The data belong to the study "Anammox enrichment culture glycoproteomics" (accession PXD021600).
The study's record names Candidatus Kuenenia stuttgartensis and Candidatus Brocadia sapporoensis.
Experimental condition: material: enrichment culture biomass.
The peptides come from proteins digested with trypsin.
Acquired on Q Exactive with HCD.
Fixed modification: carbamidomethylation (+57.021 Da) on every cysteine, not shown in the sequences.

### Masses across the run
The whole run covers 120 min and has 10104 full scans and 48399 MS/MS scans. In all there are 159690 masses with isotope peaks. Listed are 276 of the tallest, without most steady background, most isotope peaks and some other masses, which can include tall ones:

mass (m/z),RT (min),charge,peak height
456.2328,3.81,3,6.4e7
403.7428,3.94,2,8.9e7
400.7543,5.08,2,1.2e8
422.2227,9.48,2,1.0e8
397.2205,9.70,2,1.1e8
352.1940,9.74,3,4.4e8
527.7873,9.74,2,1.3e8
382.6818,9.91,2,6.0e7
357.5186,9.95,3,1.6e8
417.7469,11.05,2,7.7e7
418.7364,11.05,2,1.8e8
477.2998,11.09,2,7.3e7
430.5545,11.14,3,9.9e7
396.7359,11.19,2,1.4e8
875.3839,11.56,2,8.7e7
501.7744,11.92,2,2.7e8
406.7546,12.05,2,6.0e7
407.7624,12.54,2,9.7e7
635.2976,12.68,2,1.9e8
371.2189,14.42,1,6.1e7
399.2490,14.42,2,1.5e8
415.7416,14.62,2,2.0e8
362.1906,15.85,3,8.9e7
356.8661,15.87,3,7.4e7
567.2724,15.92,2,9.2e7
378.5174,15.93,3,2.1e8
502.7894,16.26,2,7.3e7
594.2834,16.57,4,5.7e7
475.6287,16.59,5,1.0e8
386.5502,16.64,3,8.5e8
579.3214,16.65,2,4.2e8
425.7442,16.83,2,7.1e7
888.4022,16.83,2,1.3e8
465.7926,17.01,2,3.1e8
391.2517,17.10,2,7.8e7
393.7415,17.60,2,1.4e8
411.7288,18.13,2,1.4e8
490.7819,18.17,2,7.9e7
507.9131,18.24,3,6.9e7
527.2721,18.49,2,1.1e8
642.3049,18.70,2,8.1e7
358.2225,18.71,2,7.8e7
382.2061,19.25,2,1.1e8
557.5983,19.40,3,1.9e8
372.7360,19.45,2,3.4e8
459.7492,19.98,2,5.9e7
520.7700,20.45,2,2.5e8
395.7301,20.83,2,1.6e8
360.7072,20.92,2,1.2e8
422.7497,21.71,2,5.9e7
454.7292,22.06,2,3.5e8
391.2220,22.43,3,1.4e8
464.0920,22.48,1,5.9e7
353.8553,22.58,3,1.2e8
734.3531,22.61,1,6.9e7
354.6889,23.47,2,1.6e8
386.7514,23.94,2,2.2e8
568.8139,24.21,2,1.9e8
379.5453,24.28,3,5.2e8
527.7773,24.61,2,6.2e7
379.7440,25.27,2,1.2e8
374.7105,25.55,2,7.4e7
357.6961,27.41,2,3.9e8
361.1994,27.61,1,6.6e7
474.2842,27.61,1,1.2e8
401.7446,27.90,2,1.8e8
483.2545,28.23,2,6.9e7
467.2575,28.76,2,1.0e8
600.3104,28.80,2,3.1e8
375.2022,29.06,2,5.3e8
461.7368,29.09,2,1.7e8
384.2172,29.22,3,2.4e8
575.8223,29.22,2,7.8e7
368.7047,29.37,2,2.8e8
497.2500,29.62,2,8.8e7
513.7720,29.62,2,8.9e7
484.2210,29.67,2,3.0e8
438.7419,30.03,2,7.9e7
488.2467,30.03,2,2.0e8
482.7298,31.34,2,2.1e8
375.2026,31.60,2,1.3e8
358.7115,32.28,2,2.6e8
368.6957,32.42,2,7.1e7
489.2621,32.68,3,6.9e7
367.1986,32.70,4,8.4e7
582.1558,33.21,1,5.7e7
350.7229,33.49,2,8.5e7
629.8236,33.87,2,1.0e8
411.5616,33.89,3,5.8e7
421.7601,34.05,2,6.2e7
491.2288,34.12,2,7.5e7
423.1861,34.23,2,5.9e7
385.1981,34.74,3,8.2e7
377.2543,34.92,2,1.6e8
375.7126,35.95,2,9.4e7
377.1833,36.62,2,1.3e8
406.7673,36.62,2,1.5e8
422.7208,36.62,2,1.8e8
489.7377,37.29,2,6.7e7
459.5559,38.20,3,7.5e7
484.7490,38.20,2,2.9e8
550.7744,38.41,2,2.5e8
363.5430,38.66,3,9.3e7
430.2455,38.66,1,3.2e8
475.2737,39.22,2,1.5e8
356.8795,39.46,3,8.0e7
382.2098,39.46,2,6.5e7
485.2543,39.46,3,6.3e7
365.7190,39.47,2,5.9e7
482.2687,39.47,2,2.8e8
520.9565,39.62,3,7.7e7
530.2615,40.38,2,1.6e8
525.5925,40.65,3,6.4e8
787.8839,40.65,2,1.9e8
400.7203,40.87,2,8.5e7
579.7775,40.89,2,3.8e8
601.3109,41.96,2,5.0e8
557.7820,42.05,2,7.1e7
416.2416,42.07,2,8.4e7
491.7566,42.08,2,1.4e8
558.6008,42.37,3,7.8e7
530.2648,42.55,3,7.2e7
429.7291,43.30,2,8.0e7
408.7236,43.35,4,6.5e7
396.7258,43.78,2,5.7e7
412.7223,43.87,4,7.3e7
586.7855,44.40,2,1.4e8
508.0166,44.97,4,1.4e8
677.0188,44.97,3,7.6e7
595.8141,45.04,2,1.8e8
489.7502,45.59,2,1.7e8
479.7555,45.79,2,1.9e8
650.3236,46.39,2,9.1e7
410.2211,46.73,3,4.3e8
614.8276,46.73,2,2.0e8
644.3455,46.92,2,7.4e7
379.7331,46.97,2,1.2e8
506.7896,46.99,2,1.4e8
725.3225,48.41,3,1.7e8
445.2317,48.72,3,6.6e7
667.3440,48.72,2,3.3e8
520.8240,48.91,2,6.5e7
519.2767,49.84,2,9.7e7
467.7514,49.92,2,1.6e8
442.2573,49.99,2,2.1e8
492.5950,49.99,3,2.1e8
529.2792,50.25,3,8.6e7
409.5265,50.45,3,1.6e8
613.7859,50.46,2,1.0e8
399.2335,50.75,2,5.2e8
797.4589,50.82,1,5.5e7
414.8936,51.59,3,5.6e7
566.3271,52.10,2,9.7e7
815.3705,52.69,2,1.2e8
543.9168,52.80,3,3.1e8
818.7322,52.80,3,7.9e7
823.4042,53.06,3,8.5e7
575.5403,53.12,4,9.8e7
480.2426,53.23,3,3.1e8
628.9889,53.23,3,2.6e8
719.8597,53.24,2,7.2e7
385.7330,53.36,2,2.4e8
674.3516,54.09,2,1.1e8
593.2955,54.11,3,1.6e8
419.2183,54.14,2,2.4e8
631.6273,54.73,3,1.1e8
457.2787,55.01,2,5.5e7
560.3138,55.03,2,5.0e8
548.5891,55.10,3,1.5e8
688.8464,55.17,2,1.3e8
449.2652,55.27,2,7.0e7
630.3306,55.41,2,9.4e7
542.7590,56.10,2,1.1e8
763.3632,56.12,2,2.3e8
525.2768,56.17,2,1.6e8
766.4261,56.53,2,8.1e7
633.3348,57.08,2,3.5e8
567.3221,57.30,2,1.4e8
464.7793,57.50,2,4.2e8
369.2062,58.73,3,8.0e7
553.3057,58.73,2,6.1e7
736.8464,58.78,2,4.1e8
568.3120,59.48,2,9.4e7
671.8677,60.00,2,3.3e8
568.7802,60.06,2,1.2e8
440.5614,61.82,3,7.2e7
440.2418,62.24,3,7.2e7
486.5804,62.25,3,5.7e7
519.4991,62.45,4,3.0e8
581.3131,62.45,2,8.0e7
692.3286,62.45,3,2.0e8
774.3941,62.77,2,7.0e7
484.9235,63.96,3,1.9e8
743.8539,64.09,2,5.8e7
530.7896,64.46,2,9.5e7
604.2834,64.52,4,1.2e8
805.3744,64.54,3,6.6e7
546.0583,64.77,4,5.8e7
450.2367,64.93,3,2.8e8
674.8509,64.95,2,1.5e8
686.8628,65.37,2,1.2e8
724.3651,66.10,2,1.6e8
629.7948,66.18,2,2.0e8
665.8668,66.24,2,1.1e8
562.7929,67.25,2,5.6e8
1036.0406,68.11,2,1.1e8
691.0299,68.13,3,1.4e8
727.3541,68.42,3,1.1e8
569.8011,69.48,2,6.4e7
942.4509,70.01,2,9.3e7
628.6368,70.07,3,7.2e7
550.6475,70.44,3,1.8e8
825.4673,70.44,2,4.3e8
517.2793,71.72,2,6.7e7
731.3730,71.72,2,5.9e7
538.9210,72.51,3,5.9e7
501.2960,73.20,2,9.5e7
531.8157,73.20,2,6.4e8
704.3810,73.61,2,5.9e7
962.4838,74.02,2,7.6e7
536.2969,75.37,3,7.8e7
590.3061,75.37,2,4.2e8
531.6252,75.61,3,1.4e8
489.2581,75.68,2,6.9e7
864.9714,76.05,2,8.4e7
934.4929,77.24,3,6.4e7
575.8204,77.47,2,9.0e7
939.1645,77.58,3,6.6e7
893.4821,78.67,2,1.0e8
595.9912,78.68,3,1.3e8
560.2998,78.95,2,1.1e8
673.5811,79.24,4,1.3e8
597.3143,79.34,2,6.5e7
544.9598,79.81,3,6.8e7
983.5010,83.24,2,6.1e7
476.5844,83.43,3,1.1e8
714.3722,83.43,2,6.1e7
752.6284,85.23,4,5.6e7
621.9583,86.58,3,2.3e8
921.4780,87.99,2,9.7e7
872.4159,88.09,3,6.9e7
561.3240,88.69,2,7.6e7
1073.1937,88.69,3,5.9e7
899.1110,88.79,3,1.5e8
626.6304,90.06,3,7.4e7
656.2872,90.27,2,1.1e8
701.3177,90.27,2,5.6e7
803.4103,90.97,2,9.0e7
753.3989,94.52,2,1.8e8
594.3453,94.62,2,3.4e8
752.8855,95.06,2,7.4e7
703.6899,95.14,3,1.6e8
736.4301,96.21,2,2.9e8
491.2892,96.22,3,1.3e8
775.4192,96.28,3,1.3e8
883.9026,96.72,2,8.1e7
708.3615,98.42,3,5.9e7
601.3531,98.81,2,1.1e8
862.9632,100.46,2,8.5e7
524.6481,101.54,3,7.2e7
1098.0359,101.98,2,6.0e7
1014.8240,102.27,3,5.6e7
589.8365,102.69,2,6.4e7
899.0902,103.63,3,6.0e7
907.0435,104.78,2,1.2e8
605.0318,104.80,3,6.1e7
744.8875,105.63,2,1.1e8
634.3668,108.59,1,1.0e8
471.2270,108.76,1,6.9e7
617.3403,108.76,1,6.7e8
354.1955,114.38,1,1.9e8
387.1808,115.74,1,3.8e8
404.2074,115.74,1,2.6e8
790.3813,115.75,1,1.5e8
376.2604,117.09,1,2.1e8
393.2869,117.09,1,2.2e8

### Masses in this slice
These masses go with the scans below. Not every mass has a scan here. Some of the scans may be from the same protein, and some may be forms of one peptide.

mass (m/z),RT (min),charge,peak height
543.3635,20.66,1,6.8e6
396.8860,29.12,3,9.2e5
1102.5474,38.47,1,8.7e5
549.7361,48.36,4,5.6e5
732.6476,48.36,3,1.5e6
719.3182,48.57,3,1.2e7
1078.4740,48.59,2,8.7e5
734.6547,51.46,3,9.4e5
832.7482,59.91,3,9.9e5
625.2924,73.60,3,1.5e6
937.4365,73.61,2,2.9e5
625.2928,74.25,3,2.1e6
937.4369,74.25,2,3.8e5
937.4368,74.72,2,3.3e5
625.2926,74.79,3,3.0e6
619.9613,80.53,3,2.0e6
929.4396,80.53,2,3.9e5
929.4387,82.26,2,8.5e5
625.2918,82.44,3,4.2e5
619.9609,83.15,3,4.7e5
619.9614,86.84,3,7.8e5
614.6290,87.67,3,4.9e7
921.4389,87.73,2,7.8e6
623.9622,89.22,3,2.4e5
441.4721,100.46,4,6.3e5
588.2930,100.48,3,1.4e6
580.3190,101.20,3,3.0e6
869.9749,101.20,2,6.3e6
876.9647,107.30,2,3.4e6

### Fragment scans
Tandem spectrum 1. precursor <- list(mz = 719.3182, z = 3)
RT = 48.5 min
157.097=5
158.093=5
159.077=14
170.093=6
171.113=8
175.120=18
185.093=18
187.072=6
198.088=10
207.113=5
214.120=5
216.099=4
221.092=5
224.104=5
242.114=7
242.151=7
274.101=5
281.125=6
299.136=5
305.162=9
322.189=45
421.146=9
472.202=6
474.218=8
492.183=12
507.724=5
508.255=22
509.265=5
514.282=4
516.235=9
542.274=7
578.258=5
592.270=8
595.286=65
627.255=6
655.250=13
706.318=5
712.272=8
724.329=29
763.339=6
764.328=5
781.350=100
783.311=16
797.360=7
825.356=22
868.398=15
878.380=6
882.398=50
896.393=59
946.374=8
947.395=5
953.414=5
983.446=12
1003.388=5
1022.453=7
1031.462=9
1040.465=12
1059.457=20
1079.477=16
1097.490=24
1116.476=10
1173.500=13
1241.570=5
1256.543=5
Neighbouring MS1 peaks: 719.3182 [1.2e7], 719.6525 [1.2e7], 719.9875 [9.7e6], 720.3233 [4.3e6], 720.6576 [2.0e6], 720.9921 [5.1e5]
Proposed sequence: IGAYHD[-18.0106]GEAYGGTTGESGEFR - 0.70; alternatively IGAYHDGE[-18.0106]AYGGTTGESGEFR - 0.15
Source protein: Hydrazine dehydrogenase (kustc0694, Q1PW30, Kuenenia stuttgartiensis)
Marked peaks (best match): 158.093 y1-17; 159.077 int(GT); 171.113 b2; 175.120 y1; 187.072 int(GE); 198.088 int(GGT-18); 216.099 int(GGT); 221.092 int(YG); 242.151 b3; 305.162 y2-17; 322.189 y2; 421.146 int(HD[-18.0106]GE); 508.255 y4; 514.282 a5; 542.274 b5; 578.258 y5-17; 595.286 y5; 706.318 y6-18; 724.329 y6; 763.339 y7-18; 764.328 y7-17; 781.350 y7; 797.360 a8; 825.356 b8; 868.398 a9; 878.380 b9-18; 882.398 y8; 896.393 b9; 983.446 y9; 1022.453 y10-18; 1031.462 a10; 1040.465 y10; 1059.457 b10; 1079.477 y11-18; 1097.490 y11; 1116.476 b11; 1173.500 b12; 1256.543 b13-18

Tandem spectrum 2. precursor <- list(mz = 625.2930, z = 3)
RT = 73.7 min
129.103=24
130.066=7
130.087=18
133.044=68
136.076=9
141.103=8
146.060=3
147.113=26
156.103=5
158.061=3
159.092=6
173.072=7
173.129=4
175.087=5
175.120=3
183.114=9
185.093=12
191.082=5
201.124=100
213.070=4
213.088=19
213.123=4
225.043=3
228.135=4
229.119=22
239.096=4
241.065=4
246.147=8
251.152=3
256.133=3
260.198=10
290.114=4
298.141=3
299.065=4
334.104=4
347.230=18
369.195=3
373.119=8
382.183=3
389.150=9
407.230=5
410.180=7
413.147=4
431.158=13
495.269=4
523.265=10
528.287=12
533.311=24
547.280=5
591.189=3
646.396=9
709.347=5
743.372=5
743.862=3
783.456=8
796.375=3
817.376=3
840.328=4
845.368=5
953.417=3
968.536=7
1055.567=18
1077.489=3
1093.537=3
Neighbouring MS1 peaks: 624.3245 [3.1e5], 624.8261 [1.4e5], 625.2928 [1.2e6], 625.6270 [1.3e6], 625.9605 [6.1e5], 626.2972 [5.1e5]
Proposed sequence: DLCPDW[+31.9898]SGQHIWSLK - 0.85
Source protein: Hydrazine dehydrogenase (kustc0694, Q1PW30, Kuenenia stuttgartiensis)
Marked peaks: 129.103 y1-18; 130.087 y1-17; 133.044 imm(C(cam)); 147.113 y1; 159.092 imm(W); 185.093 int(PD-28); 201.124 a2; 213.088 int(PD); 229.119 b2; 251.152 int(HI); 260.198 y2; 334.104 int(DW[+31.9898]); 347.230 y3; 373.119 int(CPD); 389.150 b3; 410.180 int(SGQH); 431.158 int(PDW[+31.9898]); 528.287 y9^2; 533.311 y4; 591.189 int(CPDW[+31.9898]); 646.396 y5; 783.456 y6; 968.536 y8; 1055.567 y9

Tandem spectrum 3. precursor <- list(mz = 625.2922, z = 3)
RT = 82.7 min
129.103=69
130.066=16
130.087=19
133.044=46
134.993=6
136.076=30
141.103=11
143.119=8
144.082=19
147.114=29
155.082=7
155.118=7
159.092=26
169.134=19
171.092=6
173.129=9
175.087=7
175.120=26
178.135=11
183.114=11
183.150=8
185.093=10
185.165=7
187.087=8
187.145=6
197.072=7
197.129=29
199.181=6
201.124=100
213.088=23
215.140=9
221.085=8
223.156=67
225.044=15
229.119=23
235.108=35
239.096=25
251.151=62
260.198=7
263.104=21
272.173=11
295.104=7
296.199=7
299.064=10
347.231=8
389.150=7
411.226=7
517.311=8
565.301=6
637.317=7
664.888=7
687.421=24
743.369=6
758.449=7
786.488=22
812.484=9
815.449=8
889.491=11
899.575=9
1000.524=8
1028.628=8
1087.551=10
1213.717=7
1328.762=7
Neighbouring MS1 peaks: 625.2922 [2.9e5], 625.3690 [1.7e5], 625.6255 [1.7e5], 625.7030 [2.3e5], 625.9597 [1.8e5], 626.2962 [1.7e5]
Same precursor as scan 2, but 9 min later. A modification may sit on another residue here, which would move the fragments between the two sites. Recurring here: scan 2's b2, b3, y1, y2 and y3.
Proposed sequence: DLCPDWSGQHIW[+31.9898]SLK - 0.90
Source protein: Hydrazine dehydrogenase (kustc0694, Q1PW30, Kuenenia stuttgartiensis)
Marked peaks: 129.103 y1-18; 130.087 y1-17; 133.044 imm(C(cam)); 147.114 y1; 159.092 imm(W); 201.124 a2; 229.119 b2; 260.198 y2; 347.231 y3; 389.150 b3; 565.301 y4; 637.317 y10^2; 743.369 y12^2; 815.449 y6; 1000.524 y8; 1087.551 y9

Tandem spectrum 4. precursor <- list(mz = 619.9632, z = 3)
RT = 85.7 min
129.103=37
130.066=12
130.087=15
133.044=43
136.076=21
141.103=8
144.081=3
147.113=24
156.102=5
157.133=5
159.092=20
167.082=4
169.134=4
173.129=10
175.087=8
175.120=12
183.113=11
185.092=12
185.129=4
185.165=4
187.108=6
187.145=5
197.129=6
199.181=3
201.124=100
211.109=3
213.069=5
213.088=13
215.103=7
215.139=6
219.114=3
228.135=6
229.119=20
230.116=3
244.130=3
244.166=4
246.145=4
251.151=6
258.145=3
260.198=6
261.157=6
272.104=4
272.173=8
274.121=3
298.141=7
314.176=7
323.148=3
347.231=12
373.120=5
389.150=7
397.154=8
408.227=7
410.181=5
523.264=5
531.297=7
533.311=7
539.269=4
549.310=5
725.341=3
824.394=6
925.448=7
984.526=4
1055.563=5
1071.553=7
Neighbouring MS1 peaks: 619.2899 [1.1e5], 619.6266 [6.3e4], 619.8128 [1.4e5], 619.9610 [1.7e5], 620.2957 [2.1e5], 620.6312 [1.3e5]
Relative to scan 3, this peptide measures about 15.99 Da lighter. Shared peaks include that scan's b2, b3, y1, y2 and y3. Shifted by that mass: that scan's y4 to 549.310, y8 to 984.526, y9 to 1071.553.
Proposed sequence: DLCPDWSGQHIW[+15.9949]SLK - 0.65; alternatively DLCPDWSGQH[+15.9949]IWSLK - 0.05
Source protein: Hydrazine dehydrogenase (kustc0694, Q1PW30, Kuenenia stuttgartiensis), if the peptide is right
Marked peaks (best match): 129.103 y1-18; 130.087 y1-17; 133.044 imm(C(cam)); 147.113 y1; 159.092 imm(W); 201.124 a2; 211.109 b2-18; 229.119 b2; 260.198 y2; 323.148 int(GQH); 347.231 y3; 373.120 int(CPD); 389.150 b3; 410.181 int(SGQH); 531.297 y4-18; 549.310 y4; 984.526 y8; 1071.553 y9

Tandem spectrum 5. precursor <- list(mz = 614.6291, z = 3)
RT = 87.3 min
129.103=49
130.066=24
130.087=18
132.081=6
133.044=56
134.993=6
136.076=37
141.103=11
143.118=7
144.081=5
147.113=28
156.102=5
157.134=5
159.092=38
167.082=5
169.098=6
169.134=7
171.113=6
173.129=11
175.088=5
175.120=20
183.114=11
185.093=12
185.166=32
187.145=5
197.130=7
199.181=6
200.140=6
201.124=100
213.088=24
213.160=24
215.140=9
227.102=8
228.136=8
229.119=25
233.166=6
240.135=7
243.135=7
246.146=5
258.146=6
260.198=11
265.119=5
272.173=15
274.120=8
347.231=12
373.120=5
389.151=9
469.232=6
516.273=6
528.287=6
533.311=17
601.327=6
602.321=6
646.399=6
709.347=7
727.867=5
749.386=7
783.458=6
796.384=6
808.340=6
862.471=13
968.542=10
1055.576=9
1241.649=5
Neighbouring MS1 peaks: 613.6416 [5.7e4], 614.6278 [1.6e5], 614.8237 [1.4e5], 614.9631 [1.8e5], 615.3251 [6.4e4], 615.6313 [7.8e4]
Against scan 3, this peptide measures about 31.99 Da lighter. The peaks in common include that scan's b2, b3, y1, y2 and y3. Shifted by that mass: scan 3's y4 to 533.311, y6 to 783.458, y8 to 968.542, y9 to 1055.576.
Proposed sequence: DLCPDWSGQHIWSLK - 0.99
Source protein: Hydrazine dehydrogenase (kustc0694, Q1PW30, Kuenenia stuttgartiensis)
Marked peaks: 129.103 y1-18; 130.087 y1-17; 133.044 imm(C(cam)); 147.113 y1; 159.092 imm(W); 201.124 a2; 229.119 b2; 260.198 y2; 347.231 y3; 373.120 int(CPD); 389.151 b3; 528.287 y9^2; 533.311 y4; 646.399 y5; 783.458 y6; 968.542 y8; 1055.576 y9; 1241.649 y10

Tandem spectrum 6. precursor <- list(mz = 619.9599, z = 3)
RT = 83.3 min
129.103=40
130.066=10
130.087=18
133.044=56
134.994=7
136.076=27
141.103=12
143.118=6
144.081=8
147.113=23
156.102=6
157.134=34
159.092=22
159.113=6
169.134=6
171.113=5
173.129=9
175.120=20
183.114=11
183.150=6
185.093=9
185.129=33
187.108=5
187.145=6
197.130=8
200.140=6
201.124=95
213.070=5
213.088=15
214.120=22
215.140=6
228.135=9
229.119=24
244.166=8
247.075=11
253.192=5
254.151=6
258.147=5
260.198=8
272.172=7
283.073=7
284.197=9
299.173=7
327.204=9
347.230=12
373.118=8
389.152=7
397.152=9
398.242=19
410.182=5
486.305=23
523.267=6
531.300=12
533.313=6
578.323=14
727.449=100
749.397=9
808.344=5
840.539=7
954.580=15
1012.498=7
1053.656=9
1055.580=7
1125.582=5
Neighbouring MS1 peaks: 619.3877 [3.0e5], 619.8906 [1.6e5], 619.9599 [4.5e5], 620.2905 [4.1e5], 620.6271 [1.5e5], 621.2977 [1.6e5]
Proposed sequence: none found

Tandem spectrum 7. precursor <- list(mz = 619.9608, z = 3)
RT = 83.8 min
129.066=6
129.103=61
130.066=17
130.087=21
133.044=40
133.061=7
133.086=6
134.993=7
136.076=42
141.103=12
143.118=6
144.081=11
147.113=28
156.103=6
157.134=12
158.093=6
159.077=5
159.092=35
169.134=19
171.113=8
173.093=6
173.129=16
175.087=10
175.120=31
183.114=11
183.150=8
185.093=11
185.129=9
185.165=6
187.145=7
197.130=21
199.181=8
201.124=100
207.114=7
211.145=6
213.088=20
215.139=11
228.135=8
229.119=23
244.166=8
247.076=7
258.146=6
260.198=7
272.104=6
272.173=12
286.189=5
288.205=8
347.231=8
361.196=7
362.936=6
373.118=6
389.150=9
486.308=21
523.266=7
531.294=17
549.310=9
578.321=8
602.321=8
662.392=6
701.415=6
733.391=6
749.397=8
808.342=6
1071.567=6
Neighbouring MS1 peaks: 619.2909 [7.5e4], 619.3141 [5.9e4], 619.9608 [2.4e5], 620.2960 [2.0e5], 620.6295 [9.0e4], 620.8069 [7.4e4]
Against scan 5, this peptide measures about 16.00 Da heavier. Shared peaks include scan 5's b2, b3, y1, y2 and y3. Shifted by that mass: scan 5's y4 to 549.310, y5 to 662.392, y9 to 1071.567.
Proposed sequence: DLCPDWSGQHIW[+15.9949]SLK - 0.90
Source protein: Hydrazine dehydrogenase (kustc0694, Q1PW30, Kuenenia stuttgartiensis)
Marked peaks: 129.103 y1-18; 130.087 y1-17; 133.044 imm(C(cam)); 147.113 y1; 159.092 imm(W); 201.124 a2; 229.119 b2; 260.198 y2; 347.231 y3; 373.118 int(CPD); 389.150 b3; 531.294 y4-18; 549.310 y4; 662.392 y5; 1071.567 y9

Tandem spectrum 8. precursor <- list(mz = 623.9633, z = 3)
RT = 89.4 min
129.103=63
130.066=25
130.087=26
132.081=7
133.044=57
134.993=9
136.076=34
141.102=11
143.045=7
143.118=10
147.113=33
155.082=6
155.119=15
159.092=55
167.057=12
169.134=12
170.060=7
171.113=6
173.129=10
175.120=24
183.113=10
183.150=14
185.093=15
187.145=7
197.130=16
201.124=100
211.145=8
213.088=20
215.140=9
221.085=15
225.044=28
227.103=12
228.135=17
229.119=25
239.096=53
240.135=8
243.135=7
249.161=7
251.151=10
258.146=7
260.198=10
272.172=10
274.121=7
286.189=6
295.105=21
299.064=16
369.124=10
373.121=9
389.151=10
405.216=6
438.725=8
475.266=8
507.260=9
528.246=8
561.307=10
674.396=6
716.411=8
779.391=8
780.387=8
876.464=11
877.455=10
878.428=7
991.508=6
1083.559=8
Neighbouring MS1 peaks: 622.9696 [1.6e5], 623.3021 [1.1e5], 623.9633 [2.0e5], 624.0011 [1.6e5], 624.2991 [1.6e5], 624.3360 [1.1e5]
Compared with scan 5, this peptide measures about 28.00 Da heavier. Recurring here: that scan's b2, b3, y1 and y2. Shifted by that mass: scan 5's y4 to 561.307, y5 to 674.396, y9 to 1083.559.
Proposed sequence: DLCPDWSGQHIWS[+27.9949]LK - 0.85
Source protein: Hydrazine dehydrogenase (kustc0694, Q1PW30, Kuenenia stuttgartiensis)
Marked peaks: 129.103 y1-18; 130.087 y1-17; 133.044 imm(C(cam)); 147.113 y1; 159.092 imm(W); 201.124 a2; 229.119 b2; 260.198 y2; 373.121 int(CPD); 389.151 b3; 561.307 y4; 674.396 y5; 1083.559 y9

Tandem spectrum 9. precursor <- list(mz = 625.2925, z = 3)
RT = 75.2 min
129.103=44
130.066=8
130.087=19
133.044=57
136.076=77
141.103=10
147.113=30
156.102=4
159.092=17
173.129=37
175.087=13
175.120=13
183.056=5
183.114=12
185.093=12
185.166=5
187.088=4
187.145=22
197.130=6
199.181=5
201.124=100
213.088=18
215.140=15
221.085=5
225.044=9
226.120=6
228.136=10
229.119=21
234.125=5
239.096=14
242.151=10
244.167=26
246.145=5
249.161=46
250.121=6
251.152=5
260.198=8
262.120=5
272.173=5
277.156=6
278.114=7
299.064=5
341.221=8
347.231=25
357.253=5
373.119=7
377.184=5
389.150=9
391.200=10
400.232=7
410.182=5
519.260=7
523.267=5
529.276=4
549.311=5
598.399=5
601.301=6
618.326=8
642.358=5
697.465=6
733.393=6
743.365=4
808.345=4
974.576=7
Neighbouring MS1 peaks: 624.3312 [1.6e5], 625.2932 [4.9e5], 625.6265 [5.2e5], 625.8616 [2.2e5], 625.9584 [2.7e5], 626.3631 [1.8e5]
Proposed sequence: DLCPDWSGQHIW[+31.9898]SLK - 0.20; alternatively DLCPDW[+31.9898]SGQHIWSLK - 0.15
Source protein: Hydrazine dehydrogenase (kustc0694, Q1PW30, Kuenenia stuttgartiensis), if the peptide is right
Marked peaks (best match): 129.103 y1-18; 130.087 y1-17; 133.044 imm(C(cam)); 147.113 y1; 159.092 imm(W); 201.124 a2; 229.119 b2; 260.198 y2; 347.231 y3; 373.119 int(CPD); 389.150 b3; 410.182 int(SGQH); 743.365 y12^2

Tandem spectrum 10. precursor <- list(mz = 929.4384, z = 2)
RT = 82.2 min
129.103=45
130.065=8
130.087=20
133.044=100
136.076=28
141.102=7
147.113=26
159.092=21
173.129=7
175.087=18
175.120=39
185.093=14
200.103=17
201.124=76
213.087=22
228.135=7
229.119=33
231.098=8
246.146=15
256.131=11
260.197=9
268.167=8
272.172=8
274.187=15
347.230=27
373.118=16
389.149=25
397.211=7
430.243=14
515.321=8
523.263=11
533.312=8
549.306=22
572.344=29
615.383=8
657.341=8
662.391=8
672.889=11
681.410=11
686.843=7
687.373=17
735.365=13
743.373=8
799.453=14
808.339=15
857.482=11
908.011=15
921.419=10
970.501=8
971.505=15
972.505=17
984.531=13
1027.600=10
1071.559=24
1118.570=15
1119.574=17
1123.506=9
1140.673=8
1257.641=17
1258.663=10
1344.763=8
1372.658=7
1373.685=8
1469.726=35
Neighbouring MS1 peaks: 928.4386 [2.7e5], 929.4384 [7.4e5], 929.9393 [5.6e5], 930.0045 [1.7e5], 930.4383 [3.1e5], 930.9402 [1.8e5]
Same neutral mass as scan 7, at another charge, but 2 min earlier. Shared peaks include that scan's b2, b3, y1, y2, y3, y4, y5 and y9.
Proposed sequence: DLCPDWSGQHIW[+15.9949]SLK - 0.75
Source protein: Hydrazine dehydrogenase (kustc0694, Q1PW30, Kuenenia stuttgartiensis), if the peptide is right
Marked peaks: 129.103 y1-18; 130.087 y1-17; 133.044 imm(C(cam)); 147.113 y1; 159.092 imm(W); 201.124 a2; 229.119 b2; 260.197 y2; 347.230 y3; 373.118 int(CPD); 389.149 b3; 549.306 y4; 662.391 y5; 686.843 y11^2; 735.365 y12^2; 799.453 y6; 984.531 y8; 1071.559 y9; 1257.641 y10; 1372.658 y11; 1469.726 y12

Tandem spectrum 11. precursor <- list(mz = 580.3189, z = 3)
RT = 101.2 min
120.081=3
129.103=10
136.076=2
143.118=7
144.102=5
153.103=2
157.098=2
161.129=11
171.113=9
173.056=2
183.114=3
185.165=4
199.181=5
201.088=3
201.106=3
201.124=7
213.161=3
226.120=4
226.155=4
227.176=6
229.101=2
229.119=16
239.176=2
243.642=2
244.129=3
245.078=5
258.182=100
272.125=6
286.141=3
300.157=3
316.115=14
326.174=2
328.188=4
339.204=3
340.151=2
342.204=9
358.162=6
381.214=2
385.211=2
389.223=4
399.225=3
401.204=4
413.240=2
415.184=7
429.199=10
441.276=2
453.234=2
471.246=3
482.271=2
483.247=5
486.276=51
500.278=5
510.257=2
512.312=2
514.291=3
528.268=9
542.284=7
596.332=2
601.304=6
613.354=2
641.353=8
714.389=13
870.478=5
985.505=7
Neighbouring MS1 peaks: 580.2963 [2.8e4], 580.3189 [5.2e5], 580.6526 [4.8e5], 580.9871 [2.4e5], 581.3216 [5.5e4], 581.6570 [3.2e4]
Proposed sequence: not identified

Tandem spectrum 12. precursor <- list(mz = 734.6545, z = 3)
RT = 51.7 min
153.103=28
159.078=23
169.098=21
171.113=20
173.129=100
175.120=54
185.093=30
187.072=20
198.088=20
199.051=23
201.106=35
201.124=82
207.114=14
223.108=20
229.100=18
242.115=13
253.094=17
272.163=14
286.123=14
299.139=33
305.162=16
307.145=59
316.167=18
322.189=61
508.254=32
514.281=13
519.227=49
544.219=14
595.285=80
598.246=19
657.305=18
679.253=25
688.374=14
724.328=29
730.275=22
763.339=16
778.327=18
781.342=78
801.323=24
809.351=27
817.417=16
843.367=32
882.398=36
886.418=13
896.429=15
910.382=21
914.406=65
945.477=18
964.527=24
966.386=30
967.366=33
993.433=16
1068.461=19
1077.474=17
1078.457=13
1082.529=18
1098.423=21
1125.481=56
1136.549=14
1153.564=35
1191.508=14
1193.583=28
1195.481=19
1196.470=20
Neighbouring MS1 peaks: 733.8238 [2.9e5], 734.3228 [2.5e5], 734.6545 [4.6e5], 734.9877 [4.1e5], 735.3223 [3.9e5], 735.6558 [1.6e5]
Proposed sequence: IGAYHDGEAYGGT[+27.9949]TGESGEFR - 0.80; alternatively IGAYHDGEAYGGTT[+27.9949]GESGEFR - 0.05
Source protein: Hydrazine dehydrogenase (kustc0694, Q1PW30, Kuenenia stuttgartiensis)
Marked peaks (best match): 153.103 b2-18; 171.113 b2; 175.120 y1; 305.162 y2-17; 322.189 y2; 508.254 y4; 595.285 y5; 657.305 b6; 724.328 y6; 763.339 y7-18; 781.342 y7; 843.367 b8; 882.398 y8; 914.406 b9; 993.433 y9-18; 1068.461 y10; 1077.474 b10; 1125.481 y11; 1191.508 b12

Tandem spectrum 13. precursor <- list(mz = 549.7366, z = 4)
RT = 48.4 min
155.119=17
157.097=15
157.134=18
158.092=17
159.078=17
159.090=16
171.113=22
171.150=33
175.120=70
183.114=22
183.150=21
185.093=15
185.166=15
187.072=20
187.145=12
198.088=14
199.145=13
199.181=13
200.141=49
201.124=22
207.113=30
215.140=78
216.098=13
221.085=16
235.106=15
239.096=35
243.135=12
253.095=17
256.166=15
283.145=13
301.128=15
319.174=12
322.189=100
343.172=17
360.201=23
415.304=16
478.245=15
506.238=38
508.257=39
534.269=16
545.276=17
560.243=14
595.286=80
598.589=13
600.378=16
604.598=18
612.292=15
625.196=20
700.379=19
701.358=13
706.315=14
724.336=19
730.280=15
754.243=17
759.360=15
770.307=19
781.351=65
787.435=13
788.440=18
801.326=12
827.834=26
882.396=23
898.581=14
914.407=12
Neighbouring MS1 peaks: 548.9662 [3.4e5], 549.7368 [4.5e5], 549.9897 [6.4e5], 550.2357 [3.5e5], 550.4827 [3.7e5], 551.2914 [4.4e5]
Proposed sequence: not identified

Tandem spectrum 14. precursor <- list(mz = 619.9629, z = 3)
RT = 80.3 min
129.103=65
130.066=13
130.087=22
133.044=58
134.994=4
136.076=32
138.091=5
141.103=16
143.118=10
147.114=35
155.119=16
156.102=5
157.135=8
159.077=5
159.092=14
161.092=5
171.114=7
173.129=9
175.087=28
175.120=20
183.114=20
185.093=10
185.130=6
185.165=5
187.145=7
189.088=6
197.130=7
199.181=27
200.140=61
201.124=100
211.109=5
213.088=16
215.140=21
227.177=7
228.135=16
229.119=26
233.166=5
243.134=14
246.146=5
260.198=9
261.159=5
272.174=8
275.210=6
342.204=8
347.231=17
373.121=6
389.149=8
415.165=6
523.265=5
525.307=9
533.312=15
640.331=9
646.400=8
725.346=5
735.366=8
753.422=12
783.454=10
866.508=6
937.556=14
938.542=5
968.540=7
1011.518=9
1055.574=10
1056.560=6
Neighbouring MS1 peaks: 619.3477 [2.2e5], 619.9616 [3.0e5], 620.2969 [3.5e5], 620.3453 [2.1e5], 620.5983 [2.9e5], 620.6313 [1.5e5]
The same precursor as scan 7, but 3 min earlier. A modification may sit on another residue here, which would move the fragments between the two sites. The peaks in common include that scan's b2, b3, y1, y2 and y3.
Proposed sequence: DLCPDW[+15.9949]SGQHIWSLK - 0.70
Source protein: Hydrazine dehydrogenase (kustc0694, Q1PW30, Kuenenia stuttgartiensis), if the peptide is right
Marked peaks: 129.103 y1-18; 130.087 y1-17; 133.044 imm(C(cam)); 147.114 y1; 159.092 imm(W); 201.124 a2; 211.109 b2-18; 229.119 b2; 260.198 y2; 347.231 y3; 373.121 int(CPD); 389.149 b3; 415.165 int(PDW[+15.9949]); 533.312 y4; 646.400 y5; 735.366 y12^2; 783.454 y6; 968.540 y8; 1055.574 y9

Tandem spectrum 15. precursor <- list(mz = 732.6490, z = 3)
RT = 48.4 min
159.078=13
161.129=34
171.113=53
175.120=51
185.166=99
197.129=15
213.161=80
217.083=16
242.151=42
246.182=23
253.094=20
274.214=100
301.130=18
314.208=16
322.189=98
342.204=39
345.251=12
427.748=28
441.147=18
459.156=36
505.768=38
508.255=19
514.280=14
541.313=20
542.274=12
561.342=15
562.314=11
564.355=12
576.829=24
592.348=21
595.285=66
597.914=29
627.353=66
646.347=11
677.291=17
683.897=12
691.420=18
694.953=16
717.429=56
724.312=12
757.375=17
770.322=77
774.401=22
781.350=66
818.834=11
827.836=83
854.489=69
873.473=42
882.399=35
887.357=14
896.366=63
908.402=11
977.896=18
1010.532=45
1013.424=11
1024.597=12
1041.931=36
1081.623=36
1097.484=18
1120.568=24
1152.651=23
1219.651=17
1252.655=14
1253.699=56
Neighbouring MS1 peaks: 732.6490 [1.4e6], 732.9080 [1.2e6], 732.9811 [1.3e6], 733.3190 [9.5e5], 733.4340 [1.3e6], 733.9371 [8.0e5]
Proposed sequence: IGAYHDGEAYGGTTGESGEFR with a sodium ion in place of a proton (+21.982 Da) (unlocalised) - 0.90
Source protein: Hydrazine dehydrogenase (kustc0694, Q1PW30, Kuenenia stuttgartiensis)
Marked peaks: 171.113 b2; 175.120 y1; 242.151 b3; 322.189 y2; 508.255 y4; 514.280 a5; 542.274 b5; 595.285 y5; 694.953 y20^3; 770.322 y15^2; 781.350 y7; 818.834 y16-18^2; 827.836 y16^2; 882.399 y8; 887.357 y17-18^2; 896.366 y17^2; 977.896 y18^2; 1013.424 y19^2; 1041.931 y20^2; 1097.484 y11

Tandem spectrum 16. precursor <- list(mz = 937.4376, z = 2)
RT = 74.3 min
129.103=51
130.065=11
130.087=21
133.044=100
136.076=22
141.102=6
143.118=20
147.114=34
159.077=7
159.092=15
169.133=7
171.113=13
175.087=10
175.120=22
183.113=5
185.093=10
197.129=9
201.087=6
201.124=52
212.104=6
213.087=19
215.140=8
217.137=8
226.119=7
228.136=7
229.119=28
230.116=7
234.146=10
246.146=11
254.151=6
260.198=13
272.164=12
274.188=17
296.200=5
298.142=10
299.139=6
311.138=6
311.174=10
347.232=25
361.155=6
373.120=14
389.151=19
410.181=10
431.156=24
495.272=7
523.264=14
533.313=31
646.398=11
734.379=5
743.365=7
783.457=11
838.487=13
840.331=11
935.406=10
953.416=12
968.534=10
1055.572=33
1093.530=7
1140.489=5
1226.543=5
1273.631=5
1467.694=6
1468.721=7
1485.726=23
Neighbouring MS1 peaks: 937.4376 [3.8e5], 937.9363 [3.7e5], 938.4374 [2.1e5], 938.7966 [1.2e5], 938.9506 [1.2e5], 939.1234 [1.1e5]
Same neutral mass as scan 2, in a different charge state. Shared peaks include that scan's y1, y2, y3, y4, y5, y6, y8 and y9.
Proposed sequence: DLCPDW[+31.9898]SGQHIWSLK - 0.90
Source protein: Hydrazine dehydrogenase (kustc0694, Q1PW30, Kuenenia stuttgartiensis)
Marked peaks: 129.103 y1-18; 130.087 y1-17; 133.044 imm(C(cam)); 147.114 y1; 159.092 imm(W); 201.124 a2; 229.119 b2; 260.198 y2; 347.232 y3; 361.155 a3; 373.120 int(CPD); 389.151 b3; 410.181 int(SGQH); 431.156 int(PDW[+31.9898]); 533.313 y4; 646.398 y5; 743.365 y12^2; 783.457 y6; 968.534 y8; 1055.572 y9; 1273.631 y10; 1467.694 y12-18; 1485.726 y12

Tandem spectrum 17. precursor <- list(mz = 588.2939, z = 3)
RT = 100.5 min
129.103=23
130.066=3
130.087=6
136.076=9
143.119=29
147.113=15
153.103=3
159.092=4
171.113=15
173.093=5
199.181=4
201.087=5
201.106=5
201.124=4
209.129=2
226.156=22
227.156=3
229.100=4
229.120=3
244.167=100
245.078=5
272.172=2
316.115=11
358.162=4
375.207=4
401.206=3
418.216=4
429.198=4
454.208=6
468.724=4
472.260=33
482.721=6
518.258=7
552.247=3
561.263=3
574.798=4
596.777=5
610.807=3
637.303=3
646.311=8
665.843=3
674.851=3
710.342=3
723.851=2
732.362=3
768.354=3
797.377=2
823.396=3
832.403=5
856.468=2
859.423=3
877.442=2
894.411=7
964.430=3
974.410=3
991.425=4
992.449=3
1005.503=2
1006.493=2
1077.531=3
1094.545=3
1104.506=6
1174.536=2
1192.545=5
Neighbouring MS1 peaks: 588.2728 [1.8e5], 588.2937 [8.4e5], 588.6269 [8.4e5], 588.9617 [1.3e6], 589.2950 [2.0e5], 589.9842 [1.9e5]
Proposed sequence: VAEDLLIDGVLDPMPK plus a calcium ion in place of two protons (+37.947 Da), site not determined - 0.90
Source protein: Hydrazine dehydrogenase (kustc0694, Q1PW30, Kuenenia stuttgartiensis)
Marked peaks: 129.103 y1-18; 130.087 y1-17; 143.119 a2; 147.113 y1; 153.103 b2-18; 171.113 b2; 173.093 int(AE-28); 201.087 int(AE); 201.106 int(PM-28); 201.124 int(DL-28); 226.156 y2-18; 229.100 int(PM); 229.120 int(DL); 244.167 y2; 245.078 int(ED); 316.115 int(AED); 358.162 int(EDL); 375.207 y3; 429.198 int(AEDL); 472.260 y4; 665.843 y12-18^2; 674.851 y12^2; 723.851 y13-17^2; 732.362 y13^2; 823.396 y15-18^2; 832.403 y15^2; 856.468 y8; 964.430 b9; 991.425 y9-18; 1104.506 y10-18

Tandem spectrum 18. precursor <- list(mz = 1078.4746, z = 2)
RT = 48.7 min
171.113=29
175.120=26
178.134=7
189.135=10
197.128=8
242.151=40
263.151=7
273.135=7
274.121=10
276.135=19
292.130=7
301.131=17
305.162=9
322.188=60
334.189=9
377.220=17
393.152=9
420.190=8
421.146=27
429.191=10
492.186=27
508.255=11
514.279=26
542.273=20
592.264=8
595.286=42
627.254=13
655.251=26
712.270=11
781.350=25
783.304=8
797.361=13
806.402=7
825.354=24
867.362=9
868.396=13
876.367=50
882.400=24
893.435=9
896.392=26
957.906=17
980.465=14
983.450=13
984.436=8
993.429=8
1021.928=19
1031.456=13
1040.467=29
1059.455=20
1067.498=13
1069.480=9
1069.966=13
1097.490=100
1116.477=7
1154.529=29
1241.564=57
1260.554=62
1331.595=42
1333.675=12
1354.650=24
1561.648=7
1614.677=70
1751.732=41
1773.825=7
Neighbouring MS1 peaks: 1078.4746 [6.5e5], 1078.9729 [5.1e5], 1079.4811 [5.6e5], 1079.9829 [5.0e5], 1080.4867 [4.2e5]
Against scan 15, the neutral mass is about 39.99 Da lighter. Shared peaks include scan 15's b5, y1, y2, y4, y5, y7, y8 and y11. Shifted by that mass, divided by the ion's charge: scan 15's y17^2 to 876.367, y18^2 to 957.906, y19^2 to 993.429, y20^2 to 1021.928.
Proposed sequence: IGAYHD[-18.0106]GEAYGGTTGESGEFR - 0.70; alternatively IGAYHDGE[-18.0106]AYGGTTGESGEFR - 0.15
Source protein: Hydrazine dehydrogenase (kustc0694, Q1PW30, Kuenenia stuttgartiensis)
Marked peaks (best match): 171.113 b2; 175.120 y1; 242.151 b3; 273.135 int(YH-28); 292.130 int(GAY); 301.131 int(YH); 305.162 y2-17; 322.188 y2; 421.146 int(HD[-18.0106]GE); 429.191 int(GAYH); 508.255 y4; 514.279 a5; 542.273 b5; 595.286 y5; 781.350 y7; 797.361 a8; 825.354 b8; 867.362 y17-18^2; 868.396 a9; 876.367 y17^2; 882.400 y8; 896.392 b9; 957.906 y18^2; 983.450 y9; 993.429 y19^2; 1021.928 y20^2; 1031.456 a10; 1040.467 y10; 1059.455 b10; 1069.966 p-17^2; 1097.490 y11; 1116.477 b11; 1260.554 y12; 1331.595 y13; 1561.648 b16; 1614.677 y16; 1751.732 y17

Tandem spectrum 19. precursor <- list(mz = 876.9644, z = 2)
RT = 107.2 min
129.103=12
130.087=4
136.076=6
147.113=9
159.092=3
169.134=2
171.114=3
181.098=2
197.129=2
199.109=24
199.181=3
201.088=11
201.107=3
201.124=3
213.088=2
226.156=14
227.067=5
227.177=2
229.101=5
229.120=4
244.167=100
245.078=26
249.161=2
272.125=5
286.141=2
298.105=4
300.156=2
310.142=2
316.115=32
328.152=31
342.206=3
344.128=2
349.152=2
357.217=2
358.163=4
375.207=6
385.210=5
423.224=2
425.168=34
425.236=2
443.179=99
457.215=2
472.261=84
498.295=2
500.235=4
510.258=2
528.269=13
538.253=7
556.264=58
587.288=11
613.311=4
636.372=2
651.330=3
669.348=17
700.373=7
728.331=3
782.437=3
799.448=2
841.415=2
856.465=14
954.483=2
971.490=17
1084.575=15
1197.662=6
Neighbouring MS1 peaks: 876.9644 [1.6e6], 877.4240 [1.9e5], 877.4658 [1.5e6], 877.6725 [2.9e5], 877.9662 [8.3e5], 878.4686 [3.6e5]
Against scan 17, this peptide measures about 9.95 Da lighter. The peaks in common include scan 17's y1, y2, y3, y4 and y8. Shifted by that mass: that scan's b9 to 954.483.
Proposed sequence: [+27.9949]-VAEDLLIDGVLDPMPK - 0.85
Source protein: Hydrazine dehydrogenase (kustc0694, Q1PW30, Kuenenia stuttgartiensis)
Marked peaks: 129.103 y1-18; 130.087 y1-17; 147.113 y1; 171.114 a2; 181.098 b2-18; 199.109 b2; 199.181 int(LL-28); 201.088 int(AE); 201.107 int(PM-28); 201.124 int(DL-28); 213.088 int(DP); 226.156 y2-18; 227.067 int(ED-18); 227.177 int(LL); 229.101 int(PM); 229.120 int(DL); 244.167 y2; 245.078 int(ED); 272.125 int(DGV); 286.141 int(IDG); 298.105 int(AED-18); 300.156 a3; 310.142 b3-18; 316.115 int(AED); 328.152 b3; 342.206 int(DLL); 344.128 int(DPM); 358.163 int(EDL); 375.207 y3; 385.210 int(IDGV); 425.168 b4-18; 443.179 b4; 457.215 int(LDPM); 472.261 y4; 528.269 a5; 538.253 b5-18; 556.264 b5; 587.288 y5; 669.348 b6; 700.373 y6; 782.437 b7; 799.448 y7; 856.465 y8; 954.483 b9; 971.490 y9; 1084.575 y10; 1197.662 y11

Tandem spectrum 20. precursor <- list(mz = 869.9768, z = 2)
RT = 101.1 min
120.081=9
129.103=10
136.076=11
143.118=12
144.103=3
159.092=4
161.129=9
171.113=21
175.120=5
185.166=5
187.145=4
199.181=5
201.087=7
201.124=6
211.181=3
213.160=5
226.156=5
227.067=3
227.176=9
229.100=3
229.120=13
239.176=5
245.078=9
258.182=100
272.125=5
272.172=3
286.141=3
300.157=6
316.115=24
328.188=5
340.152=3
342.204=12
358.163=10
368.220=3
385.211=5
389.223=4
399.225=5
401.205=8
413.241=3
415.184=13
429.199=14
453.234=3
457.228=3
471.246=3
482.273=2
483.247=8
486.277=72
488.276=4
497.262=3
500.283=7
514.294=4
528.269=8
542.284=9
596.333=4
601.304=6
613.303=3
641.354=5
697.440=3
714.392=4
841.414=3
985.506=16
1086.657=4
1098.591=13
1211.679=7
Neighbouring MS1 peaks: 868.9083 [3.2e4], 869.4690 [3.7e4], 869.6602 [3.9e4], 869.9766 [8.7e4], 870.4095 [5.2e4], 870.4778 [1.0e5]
Proposed sequence: not identified

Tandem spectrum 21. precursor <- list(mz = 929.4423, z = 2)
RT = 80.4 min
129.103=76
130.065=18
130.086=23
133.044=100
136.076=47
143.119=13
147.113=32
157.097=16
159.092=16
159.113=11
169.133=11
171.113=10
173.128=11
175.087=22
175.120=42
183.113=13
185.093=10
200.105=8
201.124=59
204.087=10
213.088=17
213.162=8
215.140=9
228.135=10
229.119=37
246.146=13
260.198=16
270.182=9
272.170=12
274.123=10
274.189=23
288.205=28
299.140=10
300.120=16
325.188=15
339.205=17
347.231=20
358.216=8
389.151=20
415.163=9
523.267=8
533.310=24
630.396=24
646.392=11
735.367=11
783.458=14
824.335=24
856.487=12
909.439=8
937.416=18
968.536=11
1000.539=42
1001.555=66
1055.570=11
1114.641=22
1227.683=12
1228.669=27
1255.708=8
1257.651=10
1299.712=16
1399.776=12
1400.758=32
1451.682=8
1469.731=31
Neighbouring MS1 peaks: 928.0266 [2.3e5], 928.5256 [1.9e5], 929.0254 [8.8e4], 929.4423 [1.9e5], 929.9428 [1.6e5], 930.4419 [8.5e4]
The same neutral mass as scan 7, in a different charge state, but 3 min earlier. A modification may sit on another residue here, which would move the fragments between the two sites. Recurring here: scan 7's b2, b3, y1, y2 and y3.
Proposed sequence: DLCPDW[+15.9949]SGQHIWSLK - 0.90
Source protein: Hydrazine dehydrogenase (kustc0694, Q1PW30, Kuenenia stuttgartiensis)
Marked peaks: 129.103 y1-18; 130.086 y1-17; 133.044 imm(C(cam)); 147.113 y1; 159.092 imm(W); 201.124 a2; 229.119 b2; 260.198 y2; 347.231 y3; 389.151 b3; 415.163 int(PDW[+15.9949]); 533.310 y4; 646.392 y5; 735.367 y12^2; 783.458 y6; 968.536 y8; 1055.570 y9; 1257.651 y10; 1469.731 y12

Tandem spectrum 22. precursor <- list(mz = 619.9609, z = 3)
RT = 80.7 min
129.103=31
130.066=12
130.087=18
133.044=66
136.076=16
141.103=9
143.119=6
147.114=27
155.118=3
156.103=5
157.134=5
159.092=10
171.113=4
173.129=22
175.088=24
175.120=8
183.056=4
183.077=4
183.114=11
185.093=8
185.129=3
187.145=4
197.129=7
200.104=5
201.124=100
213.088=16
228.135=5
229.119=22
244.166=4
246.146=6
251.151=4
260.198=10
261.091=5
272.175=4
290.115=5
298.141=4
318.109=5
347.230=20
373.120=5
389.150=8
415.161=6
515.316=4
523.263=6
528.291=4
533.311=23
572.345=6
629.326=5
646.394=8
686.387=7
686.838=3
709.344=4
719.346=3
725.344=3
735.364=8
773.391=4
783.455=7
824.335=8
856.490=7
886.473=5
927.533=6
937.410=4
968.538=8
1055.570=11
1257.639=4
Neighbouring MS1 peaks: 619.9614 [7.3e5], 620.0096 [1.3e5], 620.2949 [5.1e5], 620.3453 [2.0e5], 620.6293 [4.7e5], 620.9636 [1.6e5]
The same precursor as scan 7, but 3 min earlier. A modification may sit on another residue here, which would move the fragments between the two sites. The peaks in common include scan 7's b2, b3, y1, y2 and y3.
Proposed sequence: DLCPDW[+15.9949]SGQHIWSLK - 0.90
Source protein: Hydrazine dehydrogenase (kustc0694, Q1PW30, Kuenenia stuttgartiensis)
Marked peaks: 129.103 y1-18; 130.087 y1-17; 133.044 imm(C(cam)); 147.114 y1; 159.092 imm(W); 185.093 int(PD-28); 201.124 a2; 213.088 int(PD); 229.119 b2; 251.151 int(HI); 260.198 y2; 290.115 int(W[+15.9949]S); 318.109 int(DW[+15.9949]); 347.230 y3; 373.120 int(CPD); 389.150 b3; 415.161 int(PDW[+15.9949]); 528.291 y9^2; 533.311 y4; 629.326 y10^2; 646.394 y5; 686.838 y11^2; 735.364 y12^2; 783.455 y6; 968.538 y8; 1055.570 y9; 1257.639 y10

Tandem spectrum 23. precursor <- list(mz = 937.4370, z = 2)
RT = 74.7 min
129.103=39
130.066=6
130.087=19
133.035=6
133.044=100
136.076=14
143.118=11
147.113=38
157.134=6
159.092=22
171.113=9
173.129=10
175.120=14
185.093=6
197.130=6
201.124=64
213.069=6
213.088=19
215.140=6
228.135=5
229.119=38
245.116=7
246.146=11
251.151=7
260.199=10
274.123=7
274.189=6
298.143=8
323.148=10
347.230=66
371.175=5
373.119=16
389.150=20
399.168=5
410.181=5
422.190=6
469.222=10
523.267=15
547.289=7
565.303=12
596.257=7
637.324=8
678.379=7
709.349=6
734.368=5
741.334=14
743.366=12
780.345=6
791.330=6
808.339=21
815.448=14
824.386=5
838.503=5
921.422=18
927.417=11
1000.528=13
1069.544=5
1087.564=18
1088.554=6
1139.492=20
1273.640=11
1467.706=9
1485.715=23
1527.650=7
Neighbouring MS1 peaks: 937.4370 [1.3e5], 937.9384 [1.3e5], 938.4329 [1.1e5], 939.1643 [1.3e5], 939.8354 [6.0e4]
Same precursor as scan 16 and at about the same time. A modification may sit on another residue here, which would move the fragments between the two sites. The peaks in common include that scan's b2, b3, y1, y2, y3, y10, y12 and y12^2.
Proposed sequence: DLCPDWSGQHIW[+31.9898]SLK - 0.90
Source protein: Hydrazine dehydrogenase (kustc0694, Q1PW30, Kuenenia stuttgartiensis)
Marked peaks: 129.103 y1-18; 130.087 y1-17; 133.044 imm(C(cam)); 147.113 y1; 159.092 imm(W); 185.093 int(PD-28); 201.124 a2; 213.088 int(PD); 229.119 b2; 251.151 int(HI); 260.199 y2; 274.123 int(LC); 323.148 int(GQH); 347.230 y3; 371.175 int(LCP); 373.119 int(CPD); 389.150 b3; 399.168 int(PDW); 410.181 int(SGQH); 469.222 int(HIW[+31.9898]); 547.289 y4-18; 565.303 y4; 637.324 y10^2; 678.379 y5; 734.368 y12-18^2; 743.366 y12^2; 815.448 y6; 1000.528 y8; 1069.544 y9-18; 1087.564 y9; 1273.640 y10; 1467.706 y12-18; 1485.715 y12; 1527.650 b12

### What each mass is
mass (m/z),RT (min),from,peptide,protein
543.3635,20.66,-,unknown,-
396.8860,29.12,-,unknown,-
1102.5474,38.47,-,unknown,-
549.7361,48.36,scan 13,unknown,-
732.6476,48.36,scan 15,"IGAYHDGEAYGGTTGESGEFR plus a sodium ion in place of a proton (+21.982 Da), site not determined",kustc0694
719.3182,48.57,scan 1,IGAYHD[-18.0106]GEAYGGTTGESGEFR (site uncertain),kustc0694
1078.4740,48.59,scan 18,IGAYHD[-18.0106]GEAYGGTTGESGEFR (site uncertain),kustc0694
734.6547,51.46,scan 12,IGAYHDGEAYGGT[+27.9949]TGESGEFR (site uncertain),kustc0694
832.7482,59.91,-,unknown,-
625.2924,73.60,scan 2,DLCPDW[+31.9898]SGQHIWSLK,kustc0694
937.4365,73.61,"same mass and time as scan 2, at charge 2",DLCPDW[+31.9898]SGQHIWSLK,kustc0694
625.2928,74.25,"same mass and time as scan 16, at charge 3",DLCPDW[+31.9898]SGQHIWSLK,kustc0694
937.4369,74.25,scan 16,DLCPDW[+31.9898]SGQHIWSLK,kustc0694
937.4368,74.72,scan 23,DLCPDWSGQHIW[+31.9898]SLK,kustc0694
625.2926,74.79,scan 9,DLCPDWSGQHIW[+31.9898]SLK (only a guess),"kustc0694, if the peptide is right"
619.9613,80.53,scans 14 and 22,DLCPDW[+15.9949]SGQHIWSLK,kustc0694
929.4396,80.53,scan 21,DLCPDW[+15.9949]SGQHIWSLK,kustc0694
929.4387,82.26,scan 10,DLCPDWSGQHIW[+15.9949]SLK (uncertain),"kustc0694, if the peptide is right"
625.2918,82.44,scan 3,DLCPDWSGQHIW[+31.9898]SLK,kustc0694
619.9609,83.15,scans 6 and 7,DLCPDWSGQHIW[+15.9949]SLK,kustc0694
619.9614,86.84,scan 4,DLCPDWSGQHIW[+15.9949]SLK (uncertain),"kustc0694, if the peptide is right"
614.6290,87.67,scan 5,DLCPDWSGQHIWSLK,kustc0694
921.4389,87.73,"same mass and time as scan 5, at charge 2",DLCPDWSGQHIWSLK,kustc0694
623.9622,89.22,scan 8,DLCPDWSGQHIWS[+27.9949]LK,kustc0694
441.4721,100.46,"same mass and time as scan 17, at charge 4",VAEDLLIDGVLDPMPK + a calcium ion in place of two protons (+37.947 Da) (site open),kustc0694
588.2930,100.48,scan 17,"VAEDLLIDGVLDPMPK plus a calcium ion in place of two protons (+37.947 Da), site not determined",kustc0694
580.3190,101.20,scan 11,unknown,-
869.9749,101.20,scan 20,unknown,-
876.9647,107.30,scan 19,[+27.9949]-VAEDLLIDGVLDPMPK,kustc0694

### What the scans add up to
- Scans 1, 2, 3, 5, 7, 8, 12, 15, 16, 17, 18, 19, 21, 22 and 23: 3 peptides of Hydrazine dehydrogenase (kustc0694, Q1PW30, Kuenenia stuttgartiensis). These scans cover residues 375-426 of its 582 residues. Scans 4, 9, 10 and 14 may belong here too.